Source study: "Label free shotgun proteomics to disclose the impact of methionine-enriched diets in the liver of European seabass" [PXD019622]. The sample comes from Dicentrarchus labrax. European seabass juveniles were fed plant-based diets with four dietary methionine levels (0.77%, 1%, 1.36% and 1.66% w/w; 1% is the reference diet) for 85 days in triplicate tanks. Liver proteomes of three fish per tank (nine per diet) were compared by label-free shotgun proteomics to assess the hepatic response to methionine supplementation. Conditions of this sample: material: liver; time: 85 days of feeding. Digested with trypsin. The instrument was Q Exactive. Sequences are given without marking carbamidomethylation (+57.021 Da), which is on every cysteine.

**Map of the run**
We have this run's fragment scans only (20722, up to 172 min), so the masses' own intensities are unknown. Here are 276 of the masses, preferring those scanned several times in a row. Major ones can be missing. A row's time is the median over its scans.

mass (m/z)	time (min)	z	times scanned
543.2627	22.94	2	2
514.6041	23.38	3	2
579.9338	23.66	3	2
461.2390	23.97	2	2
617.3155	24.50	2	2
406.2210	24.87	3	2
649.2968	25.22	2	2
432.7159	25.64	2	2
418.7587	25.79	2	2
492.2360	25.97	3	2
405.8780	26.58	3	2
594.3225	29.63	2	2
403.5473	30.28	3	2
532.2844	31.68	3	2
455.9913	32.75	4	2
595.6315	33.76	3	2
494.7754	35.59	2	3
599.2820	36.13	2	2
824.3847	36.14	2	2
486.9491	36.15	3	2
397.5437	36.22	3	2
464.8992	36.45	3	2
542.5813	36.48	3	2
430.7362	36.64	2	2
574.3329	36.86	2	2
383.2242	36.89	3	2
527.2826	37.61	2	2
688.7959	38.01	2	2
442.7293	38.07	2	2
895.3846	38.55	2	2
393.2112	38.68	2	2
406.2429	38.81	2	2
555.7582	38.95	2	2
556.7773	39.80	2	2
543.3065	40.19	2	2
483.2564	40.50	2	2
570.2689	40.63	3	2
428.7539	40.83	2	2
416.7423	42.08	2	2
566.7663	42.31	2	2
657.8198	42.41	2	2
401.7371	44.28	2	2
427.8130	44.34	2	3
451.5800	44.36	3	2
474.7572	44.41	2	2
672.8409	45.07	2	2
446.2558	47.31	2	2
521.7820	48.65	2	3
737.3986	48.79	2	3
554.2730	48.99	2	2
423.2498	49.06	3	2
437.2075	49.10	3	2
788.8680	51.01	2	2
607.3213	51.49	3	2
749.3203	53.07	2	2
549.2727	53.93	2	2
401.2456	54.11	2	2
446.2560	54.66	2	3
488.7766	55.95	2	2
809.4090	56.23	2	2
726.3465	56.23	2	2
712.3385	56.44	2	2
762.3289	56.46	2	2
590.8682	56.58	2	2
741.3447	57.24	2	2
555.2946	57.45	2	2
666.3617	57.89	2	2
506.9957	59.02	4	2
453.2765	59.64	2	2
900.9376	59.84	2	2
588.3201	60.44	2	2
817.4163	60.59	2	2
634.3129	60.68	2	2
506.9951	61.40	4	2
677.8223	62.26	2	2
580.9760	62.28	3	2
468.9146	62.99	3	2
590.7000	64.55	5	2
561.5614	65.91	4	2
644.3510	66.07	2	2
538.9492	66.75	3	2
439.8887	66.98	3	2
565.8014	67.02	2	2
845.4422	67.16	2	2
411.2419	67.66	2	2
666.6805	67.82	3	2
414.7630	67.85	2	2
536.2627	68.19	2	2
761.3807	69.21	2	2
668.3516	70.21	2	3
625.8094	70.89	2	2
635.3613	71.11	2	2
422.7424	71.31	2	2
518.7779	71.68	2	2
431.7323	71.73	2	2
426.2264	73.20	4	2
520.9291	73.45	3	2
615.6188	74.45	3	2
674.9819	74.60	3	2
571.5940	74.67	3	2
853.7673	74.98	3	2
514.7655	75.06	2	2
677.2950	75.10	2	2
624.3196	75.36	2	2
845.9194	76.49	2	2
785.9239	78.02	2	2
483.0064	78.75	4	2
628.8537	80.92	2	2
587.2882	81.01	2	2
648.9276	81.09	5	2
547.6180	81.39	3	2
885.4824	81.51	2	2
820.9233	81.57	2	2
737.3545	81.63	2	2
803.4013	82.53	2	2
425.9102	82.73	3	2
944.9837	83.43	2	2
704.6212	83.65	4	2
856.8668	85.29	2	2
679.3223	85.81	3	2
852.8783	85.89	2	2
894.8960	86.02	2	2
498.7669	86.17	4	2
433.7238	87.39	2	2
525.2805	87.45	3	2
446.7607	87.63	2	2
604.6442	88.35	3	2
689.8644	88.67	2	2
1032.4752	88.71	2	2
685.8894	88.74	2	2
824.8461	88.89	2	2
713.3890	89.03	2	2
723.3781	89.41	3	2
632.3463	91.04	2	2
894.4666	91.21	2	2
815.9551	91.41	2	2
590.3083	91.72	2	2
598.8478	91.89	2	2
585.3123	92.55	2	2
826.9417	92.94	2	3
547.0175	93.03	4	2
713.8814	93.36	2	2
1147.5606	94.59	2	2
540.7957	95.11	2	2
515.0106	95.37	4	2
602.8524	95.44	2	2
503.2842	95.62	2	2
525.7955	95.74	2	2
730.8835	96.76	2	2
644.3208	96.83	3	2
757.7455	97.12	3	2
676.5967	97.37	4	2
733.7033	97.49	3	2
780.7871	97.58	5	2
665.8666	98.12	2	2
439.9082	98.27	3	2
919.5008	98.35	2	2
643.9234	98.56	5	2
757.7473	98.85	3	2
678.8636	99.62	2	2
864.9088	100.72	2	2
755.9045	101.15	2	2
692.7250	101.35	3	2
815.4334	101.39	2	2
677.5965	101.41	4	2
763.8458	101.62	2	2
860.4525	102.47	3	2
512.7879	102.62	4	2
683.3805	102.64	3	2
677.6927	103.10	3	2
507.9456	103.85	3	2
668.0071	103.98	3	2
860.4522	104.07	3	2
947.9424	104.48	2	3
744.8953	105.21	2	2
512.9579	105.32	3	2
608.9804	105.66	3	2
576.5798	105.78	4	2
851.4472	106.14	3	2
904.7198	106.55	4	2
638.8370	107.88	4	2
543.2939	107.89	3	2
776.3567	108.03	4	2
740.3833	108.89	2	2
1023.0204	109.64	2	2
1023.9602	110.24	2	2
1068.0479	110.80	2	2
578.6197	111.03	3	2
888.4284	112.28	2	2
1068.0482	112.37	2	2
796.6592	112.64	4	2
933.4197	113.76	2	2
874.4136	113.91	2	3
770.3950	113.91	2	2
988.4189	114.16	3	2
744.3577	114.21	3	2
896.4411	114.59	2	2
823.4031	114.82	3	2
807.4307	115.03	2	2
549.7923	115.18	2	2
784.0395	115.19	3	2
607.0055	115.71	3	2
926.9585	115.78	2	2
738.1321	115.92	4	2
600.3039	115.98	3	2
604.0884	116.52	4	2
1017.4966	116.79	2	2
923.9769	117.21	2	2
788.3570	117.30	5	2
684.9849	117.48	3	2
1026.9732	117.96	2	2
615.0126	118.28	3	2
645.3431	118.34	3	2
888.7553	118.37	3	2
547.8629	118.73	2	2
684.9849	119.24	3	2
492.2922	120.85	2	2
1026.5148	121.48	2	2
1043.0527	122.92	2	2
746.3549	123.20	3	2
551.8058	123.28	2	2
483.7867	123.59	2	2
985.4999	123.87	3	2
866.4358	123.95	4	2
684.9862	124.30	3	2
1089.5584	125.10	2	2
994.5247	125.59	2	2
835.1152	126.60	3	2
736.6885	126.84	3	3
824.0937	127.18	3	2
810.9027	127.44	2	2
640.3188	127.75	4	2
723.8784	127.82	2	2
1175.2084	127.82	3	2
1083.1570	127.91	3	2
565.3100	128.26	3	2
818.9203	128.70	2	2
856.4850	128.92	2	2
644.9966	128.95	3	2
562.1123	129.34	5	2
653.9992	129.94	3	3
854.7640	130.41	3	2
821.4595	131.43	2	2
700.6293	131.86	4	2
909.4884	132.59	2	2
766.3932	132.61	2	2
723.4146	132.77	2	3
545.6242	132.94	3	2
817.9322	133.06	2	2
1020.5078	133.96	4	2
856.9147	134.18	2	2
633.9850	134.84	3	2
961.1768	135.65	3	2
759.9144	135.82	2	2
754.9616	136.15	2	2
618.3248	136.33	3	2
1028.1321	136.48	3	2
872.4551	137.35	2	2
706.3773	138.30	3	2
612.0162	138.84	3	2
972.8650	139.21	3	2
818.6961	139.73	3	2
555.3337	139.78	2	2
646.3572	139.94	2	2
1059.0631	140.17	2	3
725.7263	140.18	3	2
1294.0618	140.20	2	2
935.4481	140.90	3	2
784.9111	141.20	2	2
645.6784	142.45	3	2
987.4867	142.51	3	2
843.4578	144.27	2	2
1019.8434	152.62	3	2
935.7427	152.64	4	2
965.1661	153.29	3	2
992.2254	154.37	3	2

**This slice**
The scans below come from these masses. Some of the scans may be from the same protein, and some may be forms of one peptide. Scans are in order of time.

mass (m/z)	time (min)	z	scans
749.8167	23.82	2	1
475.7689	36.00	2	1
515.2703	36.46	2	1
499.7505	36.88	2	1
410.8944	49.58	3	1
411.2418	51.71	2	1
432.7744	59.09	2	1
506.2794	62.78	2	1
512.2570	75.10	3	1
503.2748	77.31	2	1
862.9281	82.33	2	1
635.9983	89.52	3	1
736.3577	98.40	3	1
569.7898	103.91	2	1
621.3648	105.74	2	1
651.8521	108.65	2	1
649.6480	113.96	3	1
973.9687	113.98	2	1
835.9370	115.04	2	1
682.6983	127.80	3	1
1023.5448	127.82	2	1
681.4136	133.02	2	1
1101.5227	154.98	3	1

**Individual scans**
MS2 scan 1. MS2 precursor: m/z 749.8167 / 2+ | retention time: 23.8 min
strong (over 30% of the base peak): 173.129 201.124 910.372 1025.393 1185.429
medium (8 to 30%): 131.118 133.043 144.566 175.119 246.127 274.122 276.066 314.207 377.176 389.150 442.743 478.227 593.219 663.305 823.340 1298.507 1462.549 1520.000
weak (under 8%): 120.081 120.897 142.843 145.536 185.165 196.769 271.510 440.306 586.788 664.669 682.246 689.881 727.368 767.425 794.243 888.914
Assigned peaks: 175.119 -> y1 +R | 377.176 -> y3 +SD | 478.227 -> y4 +T | 663.305 -> y6 +GQ | 823.340 -> y7 +C | 910.372 -> y8 +S | 1025.393 -> y9 +D | 1185.429 -> y10 +C | 593.219 -> y10^2 | 1298.507 -> y11 +I | 201.124 -> b2 +TV | 314.207 -> b3 +I | 173.129 -> a2 | 246.127 -> internal IC-28 | 274.122 -> internal IC | 276.066 -> internal CD | 389.150 -> internal ICD | 133.043 -> imm C(cam)
Top hit: TVICDSCGQTSDR
Reliability: 99%
Other candidates: -
Source protein: Lamin A/C (LOC127367327, A0A8C4EMZ1)

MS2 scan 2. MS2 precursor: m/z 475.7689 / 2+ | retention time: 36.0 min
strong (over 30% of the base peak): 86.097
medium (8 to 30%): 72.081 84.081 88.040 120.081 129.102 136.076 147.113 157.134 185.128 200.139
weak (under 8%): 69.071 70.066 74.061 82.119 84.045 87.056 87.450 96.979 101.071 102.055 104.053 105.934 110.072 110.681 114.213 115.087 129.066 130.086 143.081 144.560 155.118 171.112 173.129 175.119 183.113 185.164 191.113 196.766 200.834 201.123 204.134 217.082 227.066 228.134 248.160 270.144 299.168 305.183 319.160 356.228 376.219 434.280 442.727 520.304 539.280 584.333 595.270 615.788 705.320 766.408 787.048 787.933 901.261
Assigned peaks: 147.113 -> y1 +K | 248.160 -> y2 +T | 376.219 -> y4 +GA | 539.280 -> y5 +Y | 270.144 -> y5^2 | 766.408 -> y8 +GGL | 185.128 -> b2 +LA | 299.168 -> b4 +GG | 129.102 -> y1-18 | 130.086 -> y1-17 | 157.134 -> a2 | 101.071 -> internal AG-28 | 129.066 -> internal AG | 171.112 -> internal GL | 228.134 -> internal GGL | 74.061 -> imm T | 84.081 -> imm K-17 | 86.097 -> imm L/I | 136.076 -> imm Y
Top hit: LAGGLYGATK
Reliability: 99%
Other candidates: -
Source protein: Transmembrane protein 263 (tmem263, A0A8C4IDG4)

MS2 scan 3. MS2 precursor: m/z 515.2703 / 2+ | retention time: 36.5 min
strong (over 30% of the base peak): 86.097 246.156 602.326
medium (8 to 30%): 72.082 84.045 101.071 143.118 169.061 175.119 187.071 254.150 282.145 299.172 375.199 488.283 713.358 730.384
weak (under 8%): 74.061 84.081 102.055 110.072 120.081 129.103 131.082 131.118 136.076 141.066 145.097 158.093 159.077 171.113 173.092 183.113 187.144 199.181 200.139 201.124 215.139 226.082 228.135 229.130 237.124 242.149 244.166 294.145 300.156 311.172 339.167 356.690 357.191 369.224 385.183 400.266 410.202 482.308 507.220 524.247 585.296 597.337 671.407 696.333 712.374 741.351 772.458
Assigned peaks: 175.119 -> y1 +R | 246.156 -> y2 +A | 375.199 -> y3 +E | 488.283 -> y4 +I | 602.326 -> y5 +N | 730.384 -> y6 +Q | 187.071 -> b2 +EG | 300.156 -> b3 +L | 158.093 -> y1-17 | 229.130 -> y2-17 | 357.191 -> y3-18 | 585.296 -> y5-17 | 712.374 -> y6-18 | 713.358 -> y6-17 | 356.690 -> y6-18^2 | 169.061 -> b2-18 | 282.145 -> b3-18 | 410.202 -> b4-18 | 524.247 -> b5-18 | 102.055 -> a1 | 159.077 -> a2 | 143.118 -> internal GL-28 | 171.113 -> internal GL | 200.139 -> internal NI-28 | 228.135 -> internal NI | 242.149 -> internal LQ | 299.172 -> internal GLQ | 84.045 -> imm E-18 | 86.097 -> imm L/I | 101.071 -> imm Q
Top hit: EGLQNIEAR
Reliability: 99%
Other candidates: -
Source protein: Stress-induced-phosphoprotein 1 (stip1, A0A8C4I188)

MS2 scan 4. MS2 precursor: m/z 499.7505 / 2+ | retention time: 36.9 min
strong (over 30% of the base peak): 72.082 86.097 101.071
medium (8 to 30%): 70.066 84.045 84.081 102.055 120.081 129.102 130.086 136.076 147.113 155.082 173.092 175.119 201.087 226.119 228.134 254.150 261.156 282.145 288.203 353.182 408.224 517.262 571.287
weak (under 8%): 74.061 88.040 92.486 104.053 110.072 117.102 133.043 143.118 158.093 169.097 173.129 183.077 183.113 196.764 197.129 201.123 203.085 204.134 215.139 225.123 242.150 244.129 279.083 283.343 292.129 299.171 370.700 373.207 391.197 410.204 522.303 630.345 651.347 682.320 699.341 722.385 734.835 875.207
Assigned peaks: 147.113 -> y1 +K | 261.156 -> y2 +N | 408.224 -> y3 +F | 571.287 -> y4 +Y | 699.341 -> y5 +Q | 201.087 -> b2 +EA | 129.102 -> y1-18 | 130.086 -> y1-17 | 244.129 -> y2-17 | 391.197 -> y3-17 | 682.320 -> y5-17 | 183.077 -> b2-18 | 282.145 -> b3-18 | 410.204 -> b4-18 | 102.055 -> a1 | 173.092 -> a2 | 228.134 -> internal VQ | 292.129 -> internal QY | 299.171 -> internal AVQ | 72.082 -> imm V | 84.045 -> imm E-18 | 84.081 -> imm K-17 | 101.071 -> imm Q | 120.081 -> imm F | 136.076 -> imm Y
Top hit: EAVQYFNK
Reliability: 99%
Other candidates: -
Source protein: Stress-induced-phosphoprotein 1 (stip1, A0A8C4I188)

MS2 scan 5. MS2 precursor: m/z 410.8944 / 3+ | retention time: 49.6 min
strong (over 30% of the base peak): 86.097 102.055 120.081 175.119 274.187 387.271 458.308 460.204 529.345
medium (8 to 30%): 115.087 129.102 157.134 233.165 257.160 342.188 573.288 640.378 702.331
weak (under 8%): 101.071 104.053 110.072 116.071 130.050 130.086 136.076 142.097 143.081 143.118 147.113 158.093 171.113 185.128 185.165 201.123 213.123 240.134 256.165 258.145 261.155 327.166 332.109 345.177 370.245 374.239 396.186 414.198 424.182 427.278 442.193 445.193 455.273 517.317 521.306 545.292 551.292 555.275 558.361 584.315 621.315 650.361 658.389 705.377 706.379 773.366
Assigned peaks: 175.119 -> y1 +R | 274.187 -> y2 +V | 387.271 -> y3 +L | 458.308 -> y4 +A | 529.345 -> y5 +A | 658.389 -> y6 +E | 258.145 -> b2 +KE | 345.177 -> b3 +S | 460.204 -> b4 +D | 573.288 -> b5 +L | 702.331 -> b6 +E | 773.366 -> b7 +A | 158.093 -> y1-17 | 257.160 -> y2-17 | 370.245 -> y3-17 | 640.378 -> y6-18 | 240.134 -> b2-18 | 327.166 -> b3-18 | 442.193 -> b4-18 | 555.275 -> b5-18 | 545.292 -> a5 | 115.087 -> internal AA-28 | 143.081 -> internal AA | 157.134 -> internal AL-28 | 185.128 -> internal AL | 256.165 -> internal AAL | 332.109 -> internal ESD | 445.193 -> internal ESDL | 86.097 -> imm L/I | 102.055 -> imm E
Top hit: KESDLEAALVR
Reliability: 99%
Other candidates: -
Source protein: Lamin A/C (LOC127367327, A0A8C4EMZ1)

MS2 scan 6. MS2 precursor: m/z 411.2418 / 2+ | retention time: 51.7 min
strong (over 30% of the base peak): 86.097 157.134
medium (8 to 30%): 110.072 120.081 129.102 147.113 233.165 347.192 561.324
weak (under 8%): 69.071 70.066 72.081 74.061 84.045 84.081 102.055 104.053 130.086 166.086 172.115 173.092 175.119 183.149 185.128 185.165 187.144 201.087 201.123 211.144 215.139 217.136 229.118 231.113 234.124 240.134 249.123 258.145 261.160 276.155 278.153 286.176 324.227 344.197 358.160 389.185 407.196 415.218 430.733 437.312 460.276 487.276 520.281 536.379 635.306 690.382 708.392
Assigned peaks: 147.113 -> y1 +K | 276.155 -> y2 +E | 347.192 -> y3 +A | 460.276 -> y4 +L | 561.324 -> y5 +T | 708.392 -> y6 +F | 261.160 -> b2 +IF | 129.102 -> y1-18 | 130.086 -> y1-17 | 258.145 -> y2-18 | 690.382 -> y6-18 | 344.197 -> b3-18 | 233.165 -> a2 | 157.134 -> internal LA-28 | 173.092 -> internal AE-28 | 185.128 -> internal LA | 187.144 -> internal TL-28 | 201.087 -> internal AE | 215.139 -> internal TL | 231.113 -> internal FT-18 | 249.123 -> internal FT | 286.176 -> internal TLA | 415.218 -> internal TLAE | 74.061 -> imm T | 84.045 -> imm E-18 | 84.081 -> imm K-17 | 86.097 -> imm L/I | 102.055 -> imm E | 120.081 -> imm F
Top hit: IFTLAEK
Reliability: 99%
Other candidates: -
Source protein: Tyrosine--tRNA ligase (yars1, A0A8C4F954)

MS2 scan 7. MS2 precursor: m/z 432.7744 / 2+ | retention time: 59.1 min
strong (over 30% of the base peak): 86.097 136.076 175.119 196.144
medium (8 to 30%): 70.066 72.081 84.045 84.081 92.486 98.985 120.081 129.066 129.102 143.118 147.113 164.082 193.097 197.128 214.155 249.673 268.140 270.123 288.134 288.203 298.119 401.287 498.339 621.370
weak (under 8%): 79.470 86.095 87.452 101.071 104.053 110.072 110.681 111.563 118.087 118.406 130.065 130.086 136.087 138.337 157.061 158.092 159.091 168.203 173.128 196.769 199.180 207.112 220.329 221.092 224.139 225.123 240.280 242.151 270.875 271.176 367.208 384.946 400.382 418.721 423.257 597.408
Assigned peaks: 175.119 -> y1 +R | 288.203 -> y2 +L | 401.287 -> y3 +L | 498.339 -> y4 +P | 249.673 -> y4^2 | 597.408 -> y5 +V | 268.140 -> b2 +(pyro)-QR | 367.208 -> b3 +V | 158.092 -> y1-17 | 271.176 -> y2-17 | 84.045 -> a1 | 70.066 -> imm P | 72.081 -> imm V | 86.097 -> imm L/I | 101.071 -> imm Q
Top hit: (pyro)-QRVPLLR
Reliability: 99%
Other candidates: -
Source protein: Annexin (anxa11a, A0A8C4GN54)

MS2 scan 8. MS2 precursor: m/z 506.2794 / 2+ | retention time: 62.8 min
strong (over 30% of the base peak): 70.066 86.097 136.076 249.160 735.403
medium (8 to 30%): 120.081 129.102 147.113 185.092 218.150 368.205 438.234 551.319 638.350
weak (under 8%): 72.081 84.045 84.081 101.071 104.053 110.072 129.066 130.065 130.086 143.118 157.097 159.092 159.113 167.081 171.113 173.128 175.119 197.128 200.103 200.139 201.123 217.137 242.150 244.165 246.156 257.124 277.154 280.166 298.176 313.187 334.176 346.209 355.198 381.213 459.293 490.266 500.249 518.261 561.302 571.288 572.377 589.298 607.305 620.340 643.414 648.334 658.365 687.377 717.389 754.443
Assigned peaks: 147.113 -> y1 +K | 218.150 -> y2 +A | 381.213 -> y3 +Y | 438.234 -> y4 +G | 551.319 -> y5 +L | 638.350 -> y6 +S | 735.403 -> y7 +P | 368.205 -> y7^2 | 277.154 -> b2 +YL | 129.102 -> y1-18 | 130.086 -> y1-17 | 200.139 -> y2-18 | 201.123 -> y2-17 | 620.340 -> y6-18 | 717.389 -> y7-18 | 249.160 -> a2 | 346.209 -> a3 | 157.097 -> internal PS-28 | 167.081 -> internal PS-18 | 185.092 -> internal PS | 280.166 -> internal LPS-18 | 298.176 -> internal LPS | 334.176 -> internal LGY | 355.198 -> internal PSLG | 518.261 -> internal PSLGY | 589.298 -> internal PSLGYA | 70.066 -> imm P | 84.081 -> imm K-17 | 86.097 -> imm L/I | 136.076 -> imm Y
Top hit: YLPSLGYAK
Reliability: 99%
Other candidates: -
Source protein: Tyrosine--tRNA ligase (yars1, A0A8C4F954)
Likely co-fragmented peptide: LGAQALLGAAK (2+), giving 171.113 -> b2 | 242.150 -> b3 | 459.293 -> y5 | 572.377 -> y6 | 643.414 -> y7

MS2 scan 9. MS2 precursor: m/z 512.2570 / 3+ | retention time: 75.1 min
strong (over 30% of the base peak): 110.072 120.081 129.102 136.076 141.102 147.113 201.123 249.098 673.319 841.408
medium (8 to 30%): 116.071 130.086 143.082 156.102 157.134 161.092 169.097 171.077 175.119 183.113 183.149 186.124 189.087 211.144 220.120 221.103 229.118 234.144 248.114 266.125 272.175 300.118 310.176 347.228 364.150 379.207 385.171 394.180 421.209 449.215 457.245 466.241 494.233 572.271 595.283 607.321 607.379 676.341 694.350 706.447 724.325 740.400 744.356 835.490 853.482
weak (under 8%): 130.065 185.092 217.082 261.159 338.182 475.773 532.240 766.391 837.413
Assigned peaks: 147.113 -> y1 +K | 310.176 -> y2 +Y | 457.245 -> y3 +F | 572.271 -> y4 +D | 673.319 -> y5 +T | 744.356 -> y6 +A | 841.408 -> y7 +P | 421.209 -> y7^2 | 229.118 -> b2 +DI | 494.233 -> b4 +QH | 607.321 -> b5 +L | 694.350 -> b6 +S | 129.102 -> y1-18 | 130.086 -> y1-17 | 676.341 -> b6-18 | 201.123 -> a2 | 466.241 -> a4 | 141.102 -> internal PA-28 | 169.097 -> internal PA | 185.092 -> internal SP | 189.087 -> internal TD-28 | 217.082 -> internal TD | 266.125 -> internal QH | 338.182 -> internal HLS | 364.150 -> internal TDF | 379.207 -> internal IQH | 385.171 -> internal PATD | 532.240 -> internal PATDF | 110.072 -> imm H | 120.081 -> imm F | 136.076 -> imm Y
Top hit: DIQHLSPATDFYK
Reliability: 99%
Other candidates: -
Source protein: SEC24 homolog A, COPII coat complex component (sec24a, A0A8C4GNT7)

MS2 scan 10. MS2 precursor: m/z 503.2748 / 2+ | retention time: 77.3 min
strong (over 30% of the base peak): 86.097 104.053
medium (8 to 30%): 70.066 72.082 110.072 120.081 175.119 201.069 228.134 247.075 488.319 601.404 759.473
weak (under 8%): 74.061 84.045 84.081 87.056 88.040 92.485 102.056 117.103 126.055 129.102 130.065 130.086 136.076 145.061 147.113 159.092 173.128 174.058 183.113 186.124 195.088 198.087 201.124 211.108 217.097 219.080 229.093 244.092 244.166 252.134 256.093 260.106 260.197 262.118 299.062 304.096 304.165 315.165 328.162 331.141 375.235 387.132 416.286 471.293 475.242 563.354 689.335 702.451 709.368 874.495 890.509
Assigned peaks: 175.119 -> y1 +R | 375.235 -> y3 +SI | 488.319 -> y4 +L | 601.404 -> y5 +I | 702.451 -> y6 +T | 759.473 -> y7 +G | 874.495 -> y8 +D | 247.075 -> b2 +MD | 304.096 -> b3 +G | 471.293 -> y4-17 | 387.132 -> b4-18 | 219.080 -> a2 | 173.128 -> internal LS-28 | 183.113 -> internal LS-18 | 201.124 -> internal LS | 74.061 -> imm T | 86.097 -> imm L/I | 88.040 -> imm D | 104.053 -> imm M
Top hit: MDGTILSIR
Reliability: 99%
Other candidates: -
Source protein: Sex hormone-binding globulin (shbg, Q5MNV9)

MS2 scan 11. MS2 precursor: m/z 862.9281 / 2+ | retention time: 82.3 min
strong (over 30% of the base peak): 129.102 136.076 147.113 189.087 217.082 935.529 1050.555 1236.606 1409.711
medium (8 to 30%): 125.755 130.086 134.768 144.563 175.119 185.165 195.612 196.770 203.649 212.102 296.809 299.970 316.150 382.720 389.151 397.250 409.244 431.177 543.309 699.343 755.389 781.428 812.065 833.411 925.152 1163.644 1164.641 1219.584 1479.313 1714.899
Assigned peaks: 147.113 -> y1 +K | 409.244 -> y3 +YV | 935.529 -> y7 | 1050.555 -> y8 +D | 1163.644 -> y9 +L | 1409.711 -> y11 +DM | 217.082 -> b2 +SE | 316.150 -> b3 +V | 431.177 -> b4 +D | 129.102 -> y1-18 | 130.086 -> y1-17 | 189.087 -> a2 | 136.076 -> imm Y | 1164.641 -> y9+i
Top hit: SEVDMLDIRQEYVK
Reliability: 99%
Other candidates: -
Source protein: Annexin (anxa11a, A0A8C4GN54)

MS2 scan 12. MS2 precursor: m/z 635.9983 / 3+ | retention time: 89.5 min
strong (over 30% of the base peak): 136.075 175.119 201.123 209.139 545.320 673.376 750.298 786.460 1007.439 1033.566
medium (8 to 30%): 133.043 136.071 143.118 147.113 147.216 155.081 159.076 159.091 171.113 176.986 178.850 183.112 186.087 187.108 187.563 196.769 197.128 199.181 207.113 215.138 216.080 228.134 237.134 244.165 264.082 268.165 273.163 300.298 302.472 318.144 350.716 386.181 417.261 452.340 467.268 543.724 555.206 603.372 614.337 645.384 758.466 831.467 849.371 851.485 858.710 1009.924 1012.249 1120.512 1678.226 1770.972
Assigned peaks: 175.119 -> y1 +R | 318.144 -> y4^2 +YCH | 750.298 -> y5 +D | 849.371 -> y6 +V | 1007.439 -> y8 +SA | 1120.512 -> y9 +I | 417.261 -> b3 +RLF | 545.320 -> b4 +Q | 273.163 -> b4^2 | 673.376 -> b5 +Q | 786.460 -> b6 +I | 645.384 -> a5 | 758.466 -> a6 | 133.043 -> imm C(cam) | 136.075 -> imm Y
Top hit: RLFQQIISAVDYCHR
Reliability: 99%
Other candidates: -
Source protein: 5'-AMP-activated protein kinase catalytic subunit alpha-1 (prkaa1, A0A8C4I529)

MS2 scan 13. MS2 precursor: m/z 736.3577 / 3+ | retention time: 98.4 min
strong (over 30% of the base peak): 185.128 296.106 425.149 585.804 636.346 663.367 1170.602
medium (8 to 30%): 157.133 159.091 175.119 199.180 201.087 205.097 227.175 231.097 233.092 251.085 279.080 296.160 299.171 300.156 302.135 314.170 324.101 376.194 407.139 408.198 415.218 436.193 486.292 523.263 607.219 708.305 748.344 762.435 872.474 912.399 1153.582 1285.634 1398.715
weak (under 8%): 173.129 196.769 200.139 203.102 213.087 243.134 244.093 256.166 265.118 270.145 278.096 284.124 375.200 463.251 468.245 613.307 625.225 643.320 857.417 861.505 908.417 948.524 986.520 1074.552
Assigned peaks: 175.119 -> y1 +R | 376.194 -> y3 +SN | 523.263 -> y4 +F | 636.346 -> y5 +L | 872.474 -> y7 +HV | 986.520 -> y8 +N | 1170.602 -> y10 +PS | 585.804 -> y10^2 | 1285.634 -> y11 +D | 643.320 -> y11^2 | 1398.715 -> y12 +L | 324.101 -> b2 +CY | 425.149 -> b3 +T | 625.225 -> b5 +EA | 1153.582 -> y10-17 | 407.139 -> b3-18 | 607.219 -> b5-18 | 296.106 -> a2 | 157.133 -> internal AL-28 | 185.128 -> internal AL | 201.087 -> internal EA | 203.102 -> internal TE-28 | 213.087 -> internal DP | 231.097 -> internal TE | 256.166 -> internal ALA | 265.118 -> internal YT | 284.124 -> internal TEA-18 | 296.160 -> internal EAL-18 | 300.156 -> internal ALD | 302.135 -> internal TEA | 314.170 -> internal EAL | 415.218 -> internal TEAL | 436.193 -> internal PSNH
Top hit: CYTEALALDPSNHVLFSNR
Reliability: 99%
Other candidates: -
Source protein: Stress-induced-phosphoprotein 1 (stip1, A0A8C4I188)

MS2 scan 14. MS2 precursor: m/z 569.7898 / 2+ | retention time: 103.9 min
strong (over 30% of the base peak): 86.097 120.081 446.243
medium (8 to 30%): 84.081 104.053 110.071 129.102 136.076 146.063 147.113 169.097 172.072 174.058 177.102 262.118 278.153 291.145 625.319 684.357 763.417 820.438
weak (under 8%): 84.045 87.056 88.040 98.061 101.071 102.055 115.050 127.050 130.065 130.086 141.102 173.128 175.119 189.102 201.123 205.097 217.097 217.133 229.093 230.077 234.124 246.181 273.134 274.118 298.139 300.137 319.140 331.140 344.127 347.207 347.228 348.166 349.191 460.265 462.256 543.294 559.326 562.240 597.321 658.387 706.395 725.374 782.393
Assigned peaks: 147.113 -> y1 +K | 278.153 -> y2 +M | 349.191 -> y3 +A | 446.243 -> y4 +P | 559.326 -> y5 +L | 706.395 -> y6 +F | 763.417 -> y7 +G | 820.438 -> y8 +G | 115.050 -> b2 +GG | 172.072 -> b3 +G | 319.140 -> b4 +F | 129.102 -> y1-18 | 130.086 -> y1-17 | 562.240 -> b7-18 | 87.056 -> a2 | 291.145 -> a4 | 141.102 -> internal PA-28 | 169.097 -> internal PA | 177.102 -> internal GF-28 | 205.097 -> internal GF | 262.118 -> internal GGF | 300.137 -> internal PAM | 84.081 -> imm K-17 | 86.097 -> imm L/I | 104.053 -> imm M | 120.081 -> imm F
Top hit: GGGFGGFLPAMK
Reliability: 99%
Other candidates: -
Source protein: RNA-splicing ligase RtcB homolog (RTCB, A0A8P4K0Z3)

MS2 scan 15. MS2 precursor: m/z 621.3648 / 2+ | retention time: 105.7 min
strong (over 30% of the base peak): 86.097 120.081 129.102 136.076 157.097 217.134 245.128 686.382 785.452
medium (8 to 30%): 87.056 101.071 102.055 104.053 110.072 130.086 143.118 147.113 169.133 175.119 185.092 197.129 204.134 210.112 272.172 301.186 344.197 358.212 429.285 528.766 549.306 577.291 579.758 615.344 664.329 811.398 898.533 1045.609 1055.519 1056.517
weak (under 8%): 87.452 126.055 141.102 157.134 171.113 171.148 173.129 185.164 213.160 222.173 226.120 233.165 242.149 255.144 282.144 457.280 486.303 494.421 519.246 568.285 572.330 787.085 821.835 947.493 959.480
Assigned peaks: 175.119 -> y1 +R | 272.172 -> y2 +P | 486.303 -> y4 +TL | 615.344 -> y5 +E | 686.382 -> y6 +A | 785.452 -> y7 +V | 898.533 -> y8 +L | 1045.609 -> y9 +F | 197.129 -> b2 +VP | 344.197 -> b3 +F | 457.280 -> b4 +L | 255.144 -> y2-17 | 169.133 -> a2 | 429.285 -> a4 | 358.212 -> internal PFL | 86.097 -> imm L/I | 102.055 -> imm E | 120.081 -> imm F
Top hit: VPFLVAETLPR
Reliability: 99%
Other candidates: -
Source protein: 5'-AMP-activated protein kinase catalytic subunit alpha-1 (prkaa1, A0A8C4I529)

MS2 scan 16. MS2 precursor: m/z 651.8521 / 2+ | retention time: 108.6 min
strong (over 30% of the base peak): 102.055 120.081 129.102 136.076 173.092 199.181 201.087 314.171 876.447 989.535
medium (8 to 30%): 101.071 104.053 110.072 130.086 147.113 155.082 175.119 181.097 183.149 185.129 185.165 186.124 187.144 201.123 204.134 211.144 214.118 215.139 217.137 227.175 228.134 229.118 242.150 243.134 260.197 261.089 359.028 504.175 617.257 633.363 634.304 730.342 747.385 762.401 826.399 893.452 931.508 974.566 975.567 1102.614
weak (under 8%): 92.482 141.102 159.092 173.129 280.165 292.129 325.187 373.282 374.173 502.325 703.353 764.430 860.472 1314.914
Assigned peaks: 147.113 -> y1 +K | 260.197 -> y2 +L | 373.282 -> y3 +I | 502.325 -> y4 +E | 633.363 -> y5 +M | 762.401 -> y6 +E | 876.447 -> y7 +N | 989.535 -> y8 +L | 1102.614 -> y9 +L | 201.087 -> b2 +AE | 314.171 -> b3 +L | 129.102 -> y1-18 | 130.086 -> y1-17 | 173.092 -> a2 | 374.173 -> internal MEI | 504.175 -> internal NEME | 102.055 -> imm E | 104.053 -> imm M
Top hit: AELLNEMEILK
Reliability: 99%
Other candidates: -
Source protein: Microtubule-associated protein RP/EB family member 1 (mapre1b, A0A8P4G1X3)

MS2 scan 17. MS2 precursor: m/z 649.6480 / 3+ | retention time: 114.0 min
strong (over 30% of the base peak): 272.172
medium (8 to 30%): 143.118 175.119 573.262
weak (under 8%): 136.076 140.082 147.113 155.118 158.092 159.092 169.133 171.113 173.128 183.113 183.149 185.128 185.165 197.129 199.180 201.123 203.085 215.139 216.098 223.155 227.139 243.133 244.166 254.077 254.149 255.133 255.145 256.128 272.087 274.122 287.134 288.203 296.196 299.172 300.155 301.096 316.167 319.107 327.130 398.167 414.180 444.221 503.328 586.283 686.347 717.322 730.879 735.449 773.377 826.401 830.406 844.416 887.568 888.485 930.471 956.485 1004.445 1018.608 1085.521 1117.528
Assigned peaks: 175.119 -> y1 +R | 272.172 -> y2 +P | 444.221 -> y4 +GD | 573.262 -> y5 +E | 287.134 -> y5^2 | 686.347 -> y6 +I | 773.377 -> y7 +S | 844.416 -> y8 +A | 1004.445 -> y9 +C | 1117.528 -> y10 +L | 171.113 -> b2 +GI | 300.155 -> b3 +E | 586.283 -> b6 +SQA | 717.322 -> b7 +M | 830.406 -> b8 +L | 158.092 -> y1-17 | 255.145 -> y2-17 | 826.401 -> y8-18 | 143.118 -> a2 | 173.128 -> internal SI-28 | 183.113 -> internal SI-18 | 201.123 -> internal SI | 203.085 -> internal AM | 215.139 -> internal IE-28 | 216.098 -> internal SQ | 243.133 -> internal IE | 274.122 -> internal LC | 301.096 -> internal CAS-18 | 316.167 -> internal AML | 319.107 -> internal CAS
Top hit: GIESQAMLLCASIEGDPR
Reliability: 99%
Other candidates: -
Source protein: Tyrosine--tRNA ligase (yars1, A0A8C4F954)

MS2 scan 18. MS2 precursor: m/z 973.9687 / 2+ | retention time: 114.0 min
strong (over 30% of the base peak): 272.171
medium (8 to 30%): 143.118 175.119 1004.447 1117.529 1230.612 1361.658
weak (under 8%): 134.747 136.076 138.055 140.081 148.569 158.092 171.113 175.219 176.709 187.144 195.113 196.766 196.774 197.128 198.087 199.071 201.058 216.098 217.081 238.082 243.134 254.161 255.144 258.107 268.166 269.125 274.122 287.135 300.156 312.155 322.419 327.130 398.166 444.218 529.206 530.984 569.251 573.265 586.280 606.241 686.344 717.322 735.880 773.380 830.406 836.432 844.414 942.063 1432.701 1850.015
The same neutral mass as scan 17, in a different charge state and at about the same time. Shared peaks include scan 17's y2, y4, y5, y6, y7, y8, y9 and y10.
Assigned peaks: 175.119 -> y1 +R | 272.171 -> y2 +P | 444.218 -> y4 +GD | 573.265 -> y5 +E | 686.344 -> y6 +I | 773.380 -> y7 +S | 844.414 -> y8 +A | 1004.447 -> y9 +C | 1117.529 -> y10 +L | 1230.612 -> y11 +L | 1361.658 -> y12 +M | 1432.701 -> y13 +A | 171.113 -> b2 +GI | 300.156 -> b3 +E | 586.280 -> b6 +SQA | 717.322 -> b7 +M | 830.406 -> b8 +L | 158.092 -> y1-17 | 254.161 -> y2-18 | 255.144 -> y2-17 | 569.251 -> b6-17 | 143.118 -> a2 | 198.087 -> internal SQ-18 | 199.071 -> internal ES-18 | 216.098 -> internal SQ | 217.081 -> internal ES | 243.134 -> internal IE | 269.125 -> internal SQA-18 | 274.122 -> internal LC | 287.135 -> internal SQA
Top hit: GIESQAMLLCASIEGDPR
Reliability: 99%
Other candidates: -
Source protein: Tyrosine--tRNA ligase (yars1, A0A8C4F954)

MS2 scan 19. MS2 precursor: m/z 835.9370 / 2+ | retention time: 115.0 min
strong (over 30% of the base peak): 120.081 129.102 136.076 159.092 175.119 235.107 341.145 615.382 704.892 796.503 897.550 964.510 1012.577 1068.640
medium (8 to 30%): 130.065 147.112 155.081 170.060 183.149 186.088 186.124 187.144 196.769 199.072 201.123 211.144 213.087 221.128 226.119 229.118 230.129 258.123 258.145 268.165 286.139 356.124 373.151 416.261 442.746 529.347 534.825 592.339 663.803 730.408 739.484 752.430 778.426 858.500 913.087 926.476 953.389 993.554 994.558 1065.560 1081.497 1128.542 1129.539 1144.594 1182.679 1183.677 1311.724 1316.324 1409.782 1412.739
Assigned peaks: 175.119 -> y1 +R | 615.382 -> y5 | 730.408 -> y6 +D | 858.500 -> y7 +K | 1068.640 -> y9 +PL | 534.825 -> y9^2 | 1183.677 -> y10 +D | 592.339 -> y10^2 | 1311.724 -> y12 +GA | 704.892 -> y13^2 +P | 778.426 -> y14^2 +F | 235.107 -> a2 | 226.119 -> internal PGA | 341.145 -> internal PGAD | 120.081 -> imm F
Top hit: DFPGADPLKDVEVLR
Reliability: 90%
Other candidates: -
Source protein: Annexin (anxa11a, A0A8C4GN54)

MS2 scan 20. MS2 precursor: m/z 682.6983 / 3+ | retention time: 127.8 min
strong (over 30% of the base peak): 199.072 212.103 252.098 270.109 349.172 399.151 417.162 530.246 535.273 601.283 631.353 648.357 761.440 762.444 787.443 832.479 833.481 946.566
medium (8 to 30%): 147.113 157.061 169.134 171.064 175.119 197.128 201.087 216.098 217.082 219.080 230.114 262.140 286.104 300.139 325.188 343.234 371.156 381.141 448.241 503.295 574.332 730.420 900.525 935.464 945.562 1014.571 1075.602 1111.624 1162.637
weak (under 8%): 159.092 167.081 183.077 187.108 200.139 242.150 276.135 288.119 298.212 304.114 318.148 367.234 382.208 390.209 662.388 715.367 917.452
Assigned peaks: 175.119 -> y1 +R | 390.209 -> y3 +QS | 503.295 -> y4 +L | 574.332 -> y5 +A | 631.353 -> y6 +G | 730.420 -> y7 +V | 787.443 -> y8 +G | 900.525 -> y9 +L | 1014.571 -> y10 +N | 1111.624 -> y11 +P | 219.080 -> b2 +MS | 318.148 -> b3 +V | 935.464 -> b8 | 300.139 -> b3-18 | 917.452 -> b8-18 | 242.150 -> internal GAL | 325.188 -> internal LPN | 382.208 -> internal PNLG
Top hit: MSVFQTQLPNLGVGALQSR
Reliability: 99%
Other candidates: -
Source protein: SEC24 homolog A, COPII coat complex component (sec24a, A0A8C4GNT7)

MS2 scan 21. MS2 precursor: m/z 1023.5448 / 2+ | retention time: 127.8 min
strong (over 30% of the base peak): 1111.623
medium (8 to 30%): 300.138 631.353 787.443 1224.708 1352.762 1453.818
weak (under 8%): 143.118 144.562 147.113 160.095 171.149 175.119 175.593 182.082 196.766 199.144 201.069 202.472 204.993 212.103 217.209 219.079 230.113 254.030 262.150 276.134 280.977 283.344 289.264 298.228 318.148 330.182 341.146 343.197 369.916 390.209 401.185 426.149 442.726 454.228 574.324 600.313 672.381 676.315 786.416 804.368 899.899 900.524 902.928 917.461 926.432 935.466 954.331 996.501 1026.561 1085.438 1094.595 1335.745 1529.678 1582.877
The same neutral mass as scan 20, in a different charge state and at about the same time. Shared peaks include that scan's b8, y1, y3, y5, y6, y8, y9 and y11.
Assigned peaks: 175.119 -> y1 +R | 262.150 -> y2 +S | 390.209 -> y3 +Q | 574.324 -> y5 +AL | 631.353 -> y6 +G | 787.443 -> y8 +GV | 900.524 -> y9 +L | 1111.623 -> y11 +PN | 1224.708 -> y12 +L | 1352.762 -> y13 +Q | 1453.818 -> y14 +T | 219.079 -> b2 +MS | 318.148 -> b3 +V | 935.466 -> b8 | 1094.595 -> y11-17 | 1335.745 -> y13-17 | 201.069 -> b2-18 | 300.138 -> b3-18 | 676.315 -> b6-18 | 804.368 -> b7-18 | 917.461 -> b8-18 | 212.103 -> internal PN | 230.113 -> internal QT | 276.134 -> internal FQ | 343.197 -> internal TQL
Top hit: MSVFQTQLPNLGVGALQSR
Reliability: 99%
Other candidates: -
Source protein: SEC24 homolog A, COPII coat complex component (sec24a, A0A8C4GNT7)

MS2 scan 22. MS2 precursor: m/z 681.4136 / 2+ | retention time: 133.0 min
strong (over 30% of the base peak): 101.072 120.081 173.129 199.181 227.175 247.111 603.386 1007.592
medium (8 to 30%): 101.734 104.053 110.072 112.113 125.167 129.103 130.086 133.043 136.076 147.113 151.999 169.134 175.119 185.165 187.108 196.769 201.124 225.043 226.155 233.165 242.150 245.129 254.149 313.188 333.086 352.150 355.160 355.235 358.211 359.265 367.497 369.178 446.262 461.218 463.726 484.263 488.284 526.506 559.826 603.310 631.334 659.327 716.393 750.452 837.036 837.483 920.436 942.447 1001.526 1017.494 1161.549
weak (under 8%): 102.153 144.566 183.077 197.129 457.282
Assigned peaks: 147.113 -> y1 +K | 359.265 -> y3 +LV | 603.386 -> y5 +PF | 750.452 -> y6 +F | 837.483 -> y7 +S | 1007.592 -> y9 +AV | 227.175 -> b2 +IL | 355.235 -> b3 +Q | 129.103 -> y1-18 | 130.086 -> y1-17 | 199.181 -> a2 | 313.188 -> internal LQA | 358.211 -> internal PFL | 457.282 -> internal PFLV | 101.072 -> imm Q | 120.081 -> imm F
Top hit: ILQAVSFPFLVK
Reliability: 99%
Other candidates: -
Source protein: a variant or close relative of cAMP-dependent protein kinase catalytic subunit alpha (prkacaa, A0A8C4DW79)
Likely co-fragmented peptide: SICGDILDALER (2+), giving 175.119 -> y1 | 201.124 -> b2 | 488.284 -> y4 | 603.310 -> y5 | 716.393 -> y6 | 1001.526 -> y9 | 1161.549 -> y10

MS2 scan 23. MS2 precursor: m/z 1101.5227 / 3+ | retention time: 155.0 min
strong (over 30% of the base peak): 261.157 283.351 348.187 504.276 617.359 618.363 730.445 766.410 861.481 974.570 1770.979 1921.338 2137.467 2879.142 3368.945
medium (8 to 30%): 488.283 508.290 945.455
Assigned peaks: 261.157 -> y2 +NK | 348.187 -> y3 +S | 504.276 -> y5 +GV | 617.359 -> y6 +L | 730.445 -> y7 +L | 861.481 -> y8 +M | 974.570 -> y9 +L
Top hit: IACANVLSDLYAMGVTECDNMLMLLGVSNK
Reliability: 60%
Other candidates: -
Source protein: Selenide, water dikinase 1 (sephs1, A0A8P4G184), if the peptide is right

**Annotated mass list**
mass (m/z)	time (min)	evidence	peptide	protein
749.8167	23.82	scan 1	TVICDSCGQTSDR	Lamin A/C (A0A8C4EMZ1)
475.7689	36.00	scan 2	LAGGLYGATK	tmem263
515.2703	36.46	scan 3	EGLQNIEAR	stip1
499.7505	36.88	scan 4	EAVQYFNK	stip1
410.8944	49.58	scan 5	KESDLEAALVR	Lamin A/C (A0A8C4EMZ1)
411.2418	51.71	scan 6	IFTLAEK	yars1
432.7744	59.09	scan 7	(pyro)-QRVPLLR	anxa11a
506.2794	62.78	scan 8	YLPSLGYAK	yars1
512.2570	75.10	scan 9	DIQHLSPATDFYK	sec24a
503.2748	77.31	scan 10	MDGTILSIR	shbg
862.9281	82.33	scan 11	SEVDMLDIRQEYVK	anxa11a
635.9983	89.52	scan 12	RLFQQIISAVDYCHR	prkaa1
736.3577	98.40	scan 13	CYTEALALDPSNHVLFSNR	stip1
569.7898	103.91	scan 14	GGGFGGFLPAMK	RTCB
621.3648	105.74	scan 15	VPFLVAETLPR	prkaa1
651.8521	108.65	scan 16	AELLNEMEILK	mapre1b
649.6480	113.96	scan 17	GIESQAMLLCASIEGDPR	yars1
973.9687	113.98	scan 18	GIESQAMLLCASIEGDPR	yars1
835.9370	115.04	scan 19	DFPGADPLKDVEVLR	anxa11a
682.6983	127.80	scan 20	MSVFQTQLPNLGVGALQSR	sec24a
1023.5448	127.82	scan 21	MSVFQTQLPNLGVGALQSR	sec24a
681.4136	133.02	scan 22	ILQAVSFPFLVK	a variant or close relative of prkacaa
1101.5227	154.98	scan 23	IACANVLSDLYAMGVTECDNMLMLLGVSNK (uncertain)	sephs1, if the peptide is right

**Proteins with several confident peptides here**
- Scans 1 and 5: 2 peptides of Lamin A/C (LOC127367327, A0A8C4EMZ1). These scans cover residues 119-129 and 597-609 of its 654 residues.
- Scans 3, 4 and 13: 3 peptides of Stress-induced-phosphoprotein 1 (stip1, A0A8C4I188). These scans cover residues 50-68, 134-142 and 341-348 of its 566 residues.
- Scans 6, 8, 17 and 18: 3 peptides of Tyrosine--tRNA ligase (yars1, A0A8C4F954). These scans cover residues 191-206 and 439-456 of its 534 residues.
- Scans 7, 11 and 19: 3 peptides of Annexin (anxa11a, A0A8C4GN54). These scans cover residues 261-275, 299-305 and 527-540 of its 570 residues.
- Scans 9, 20 and 21: 2 peptides of SEC24 homolog A, COPII coat complex component (sec24a, A0A8C4GNT7). These scans cover residues 713-731 and 742-754 of its 1173 residues.
- Scans 12 and 15: 2 peptides of 5'-AMP-activated protein kinase catalytic subunit alpha-1 (prkaa1, A0A8C4I529). These scans cover residues 131-145 and 387-397 of its 585 residues.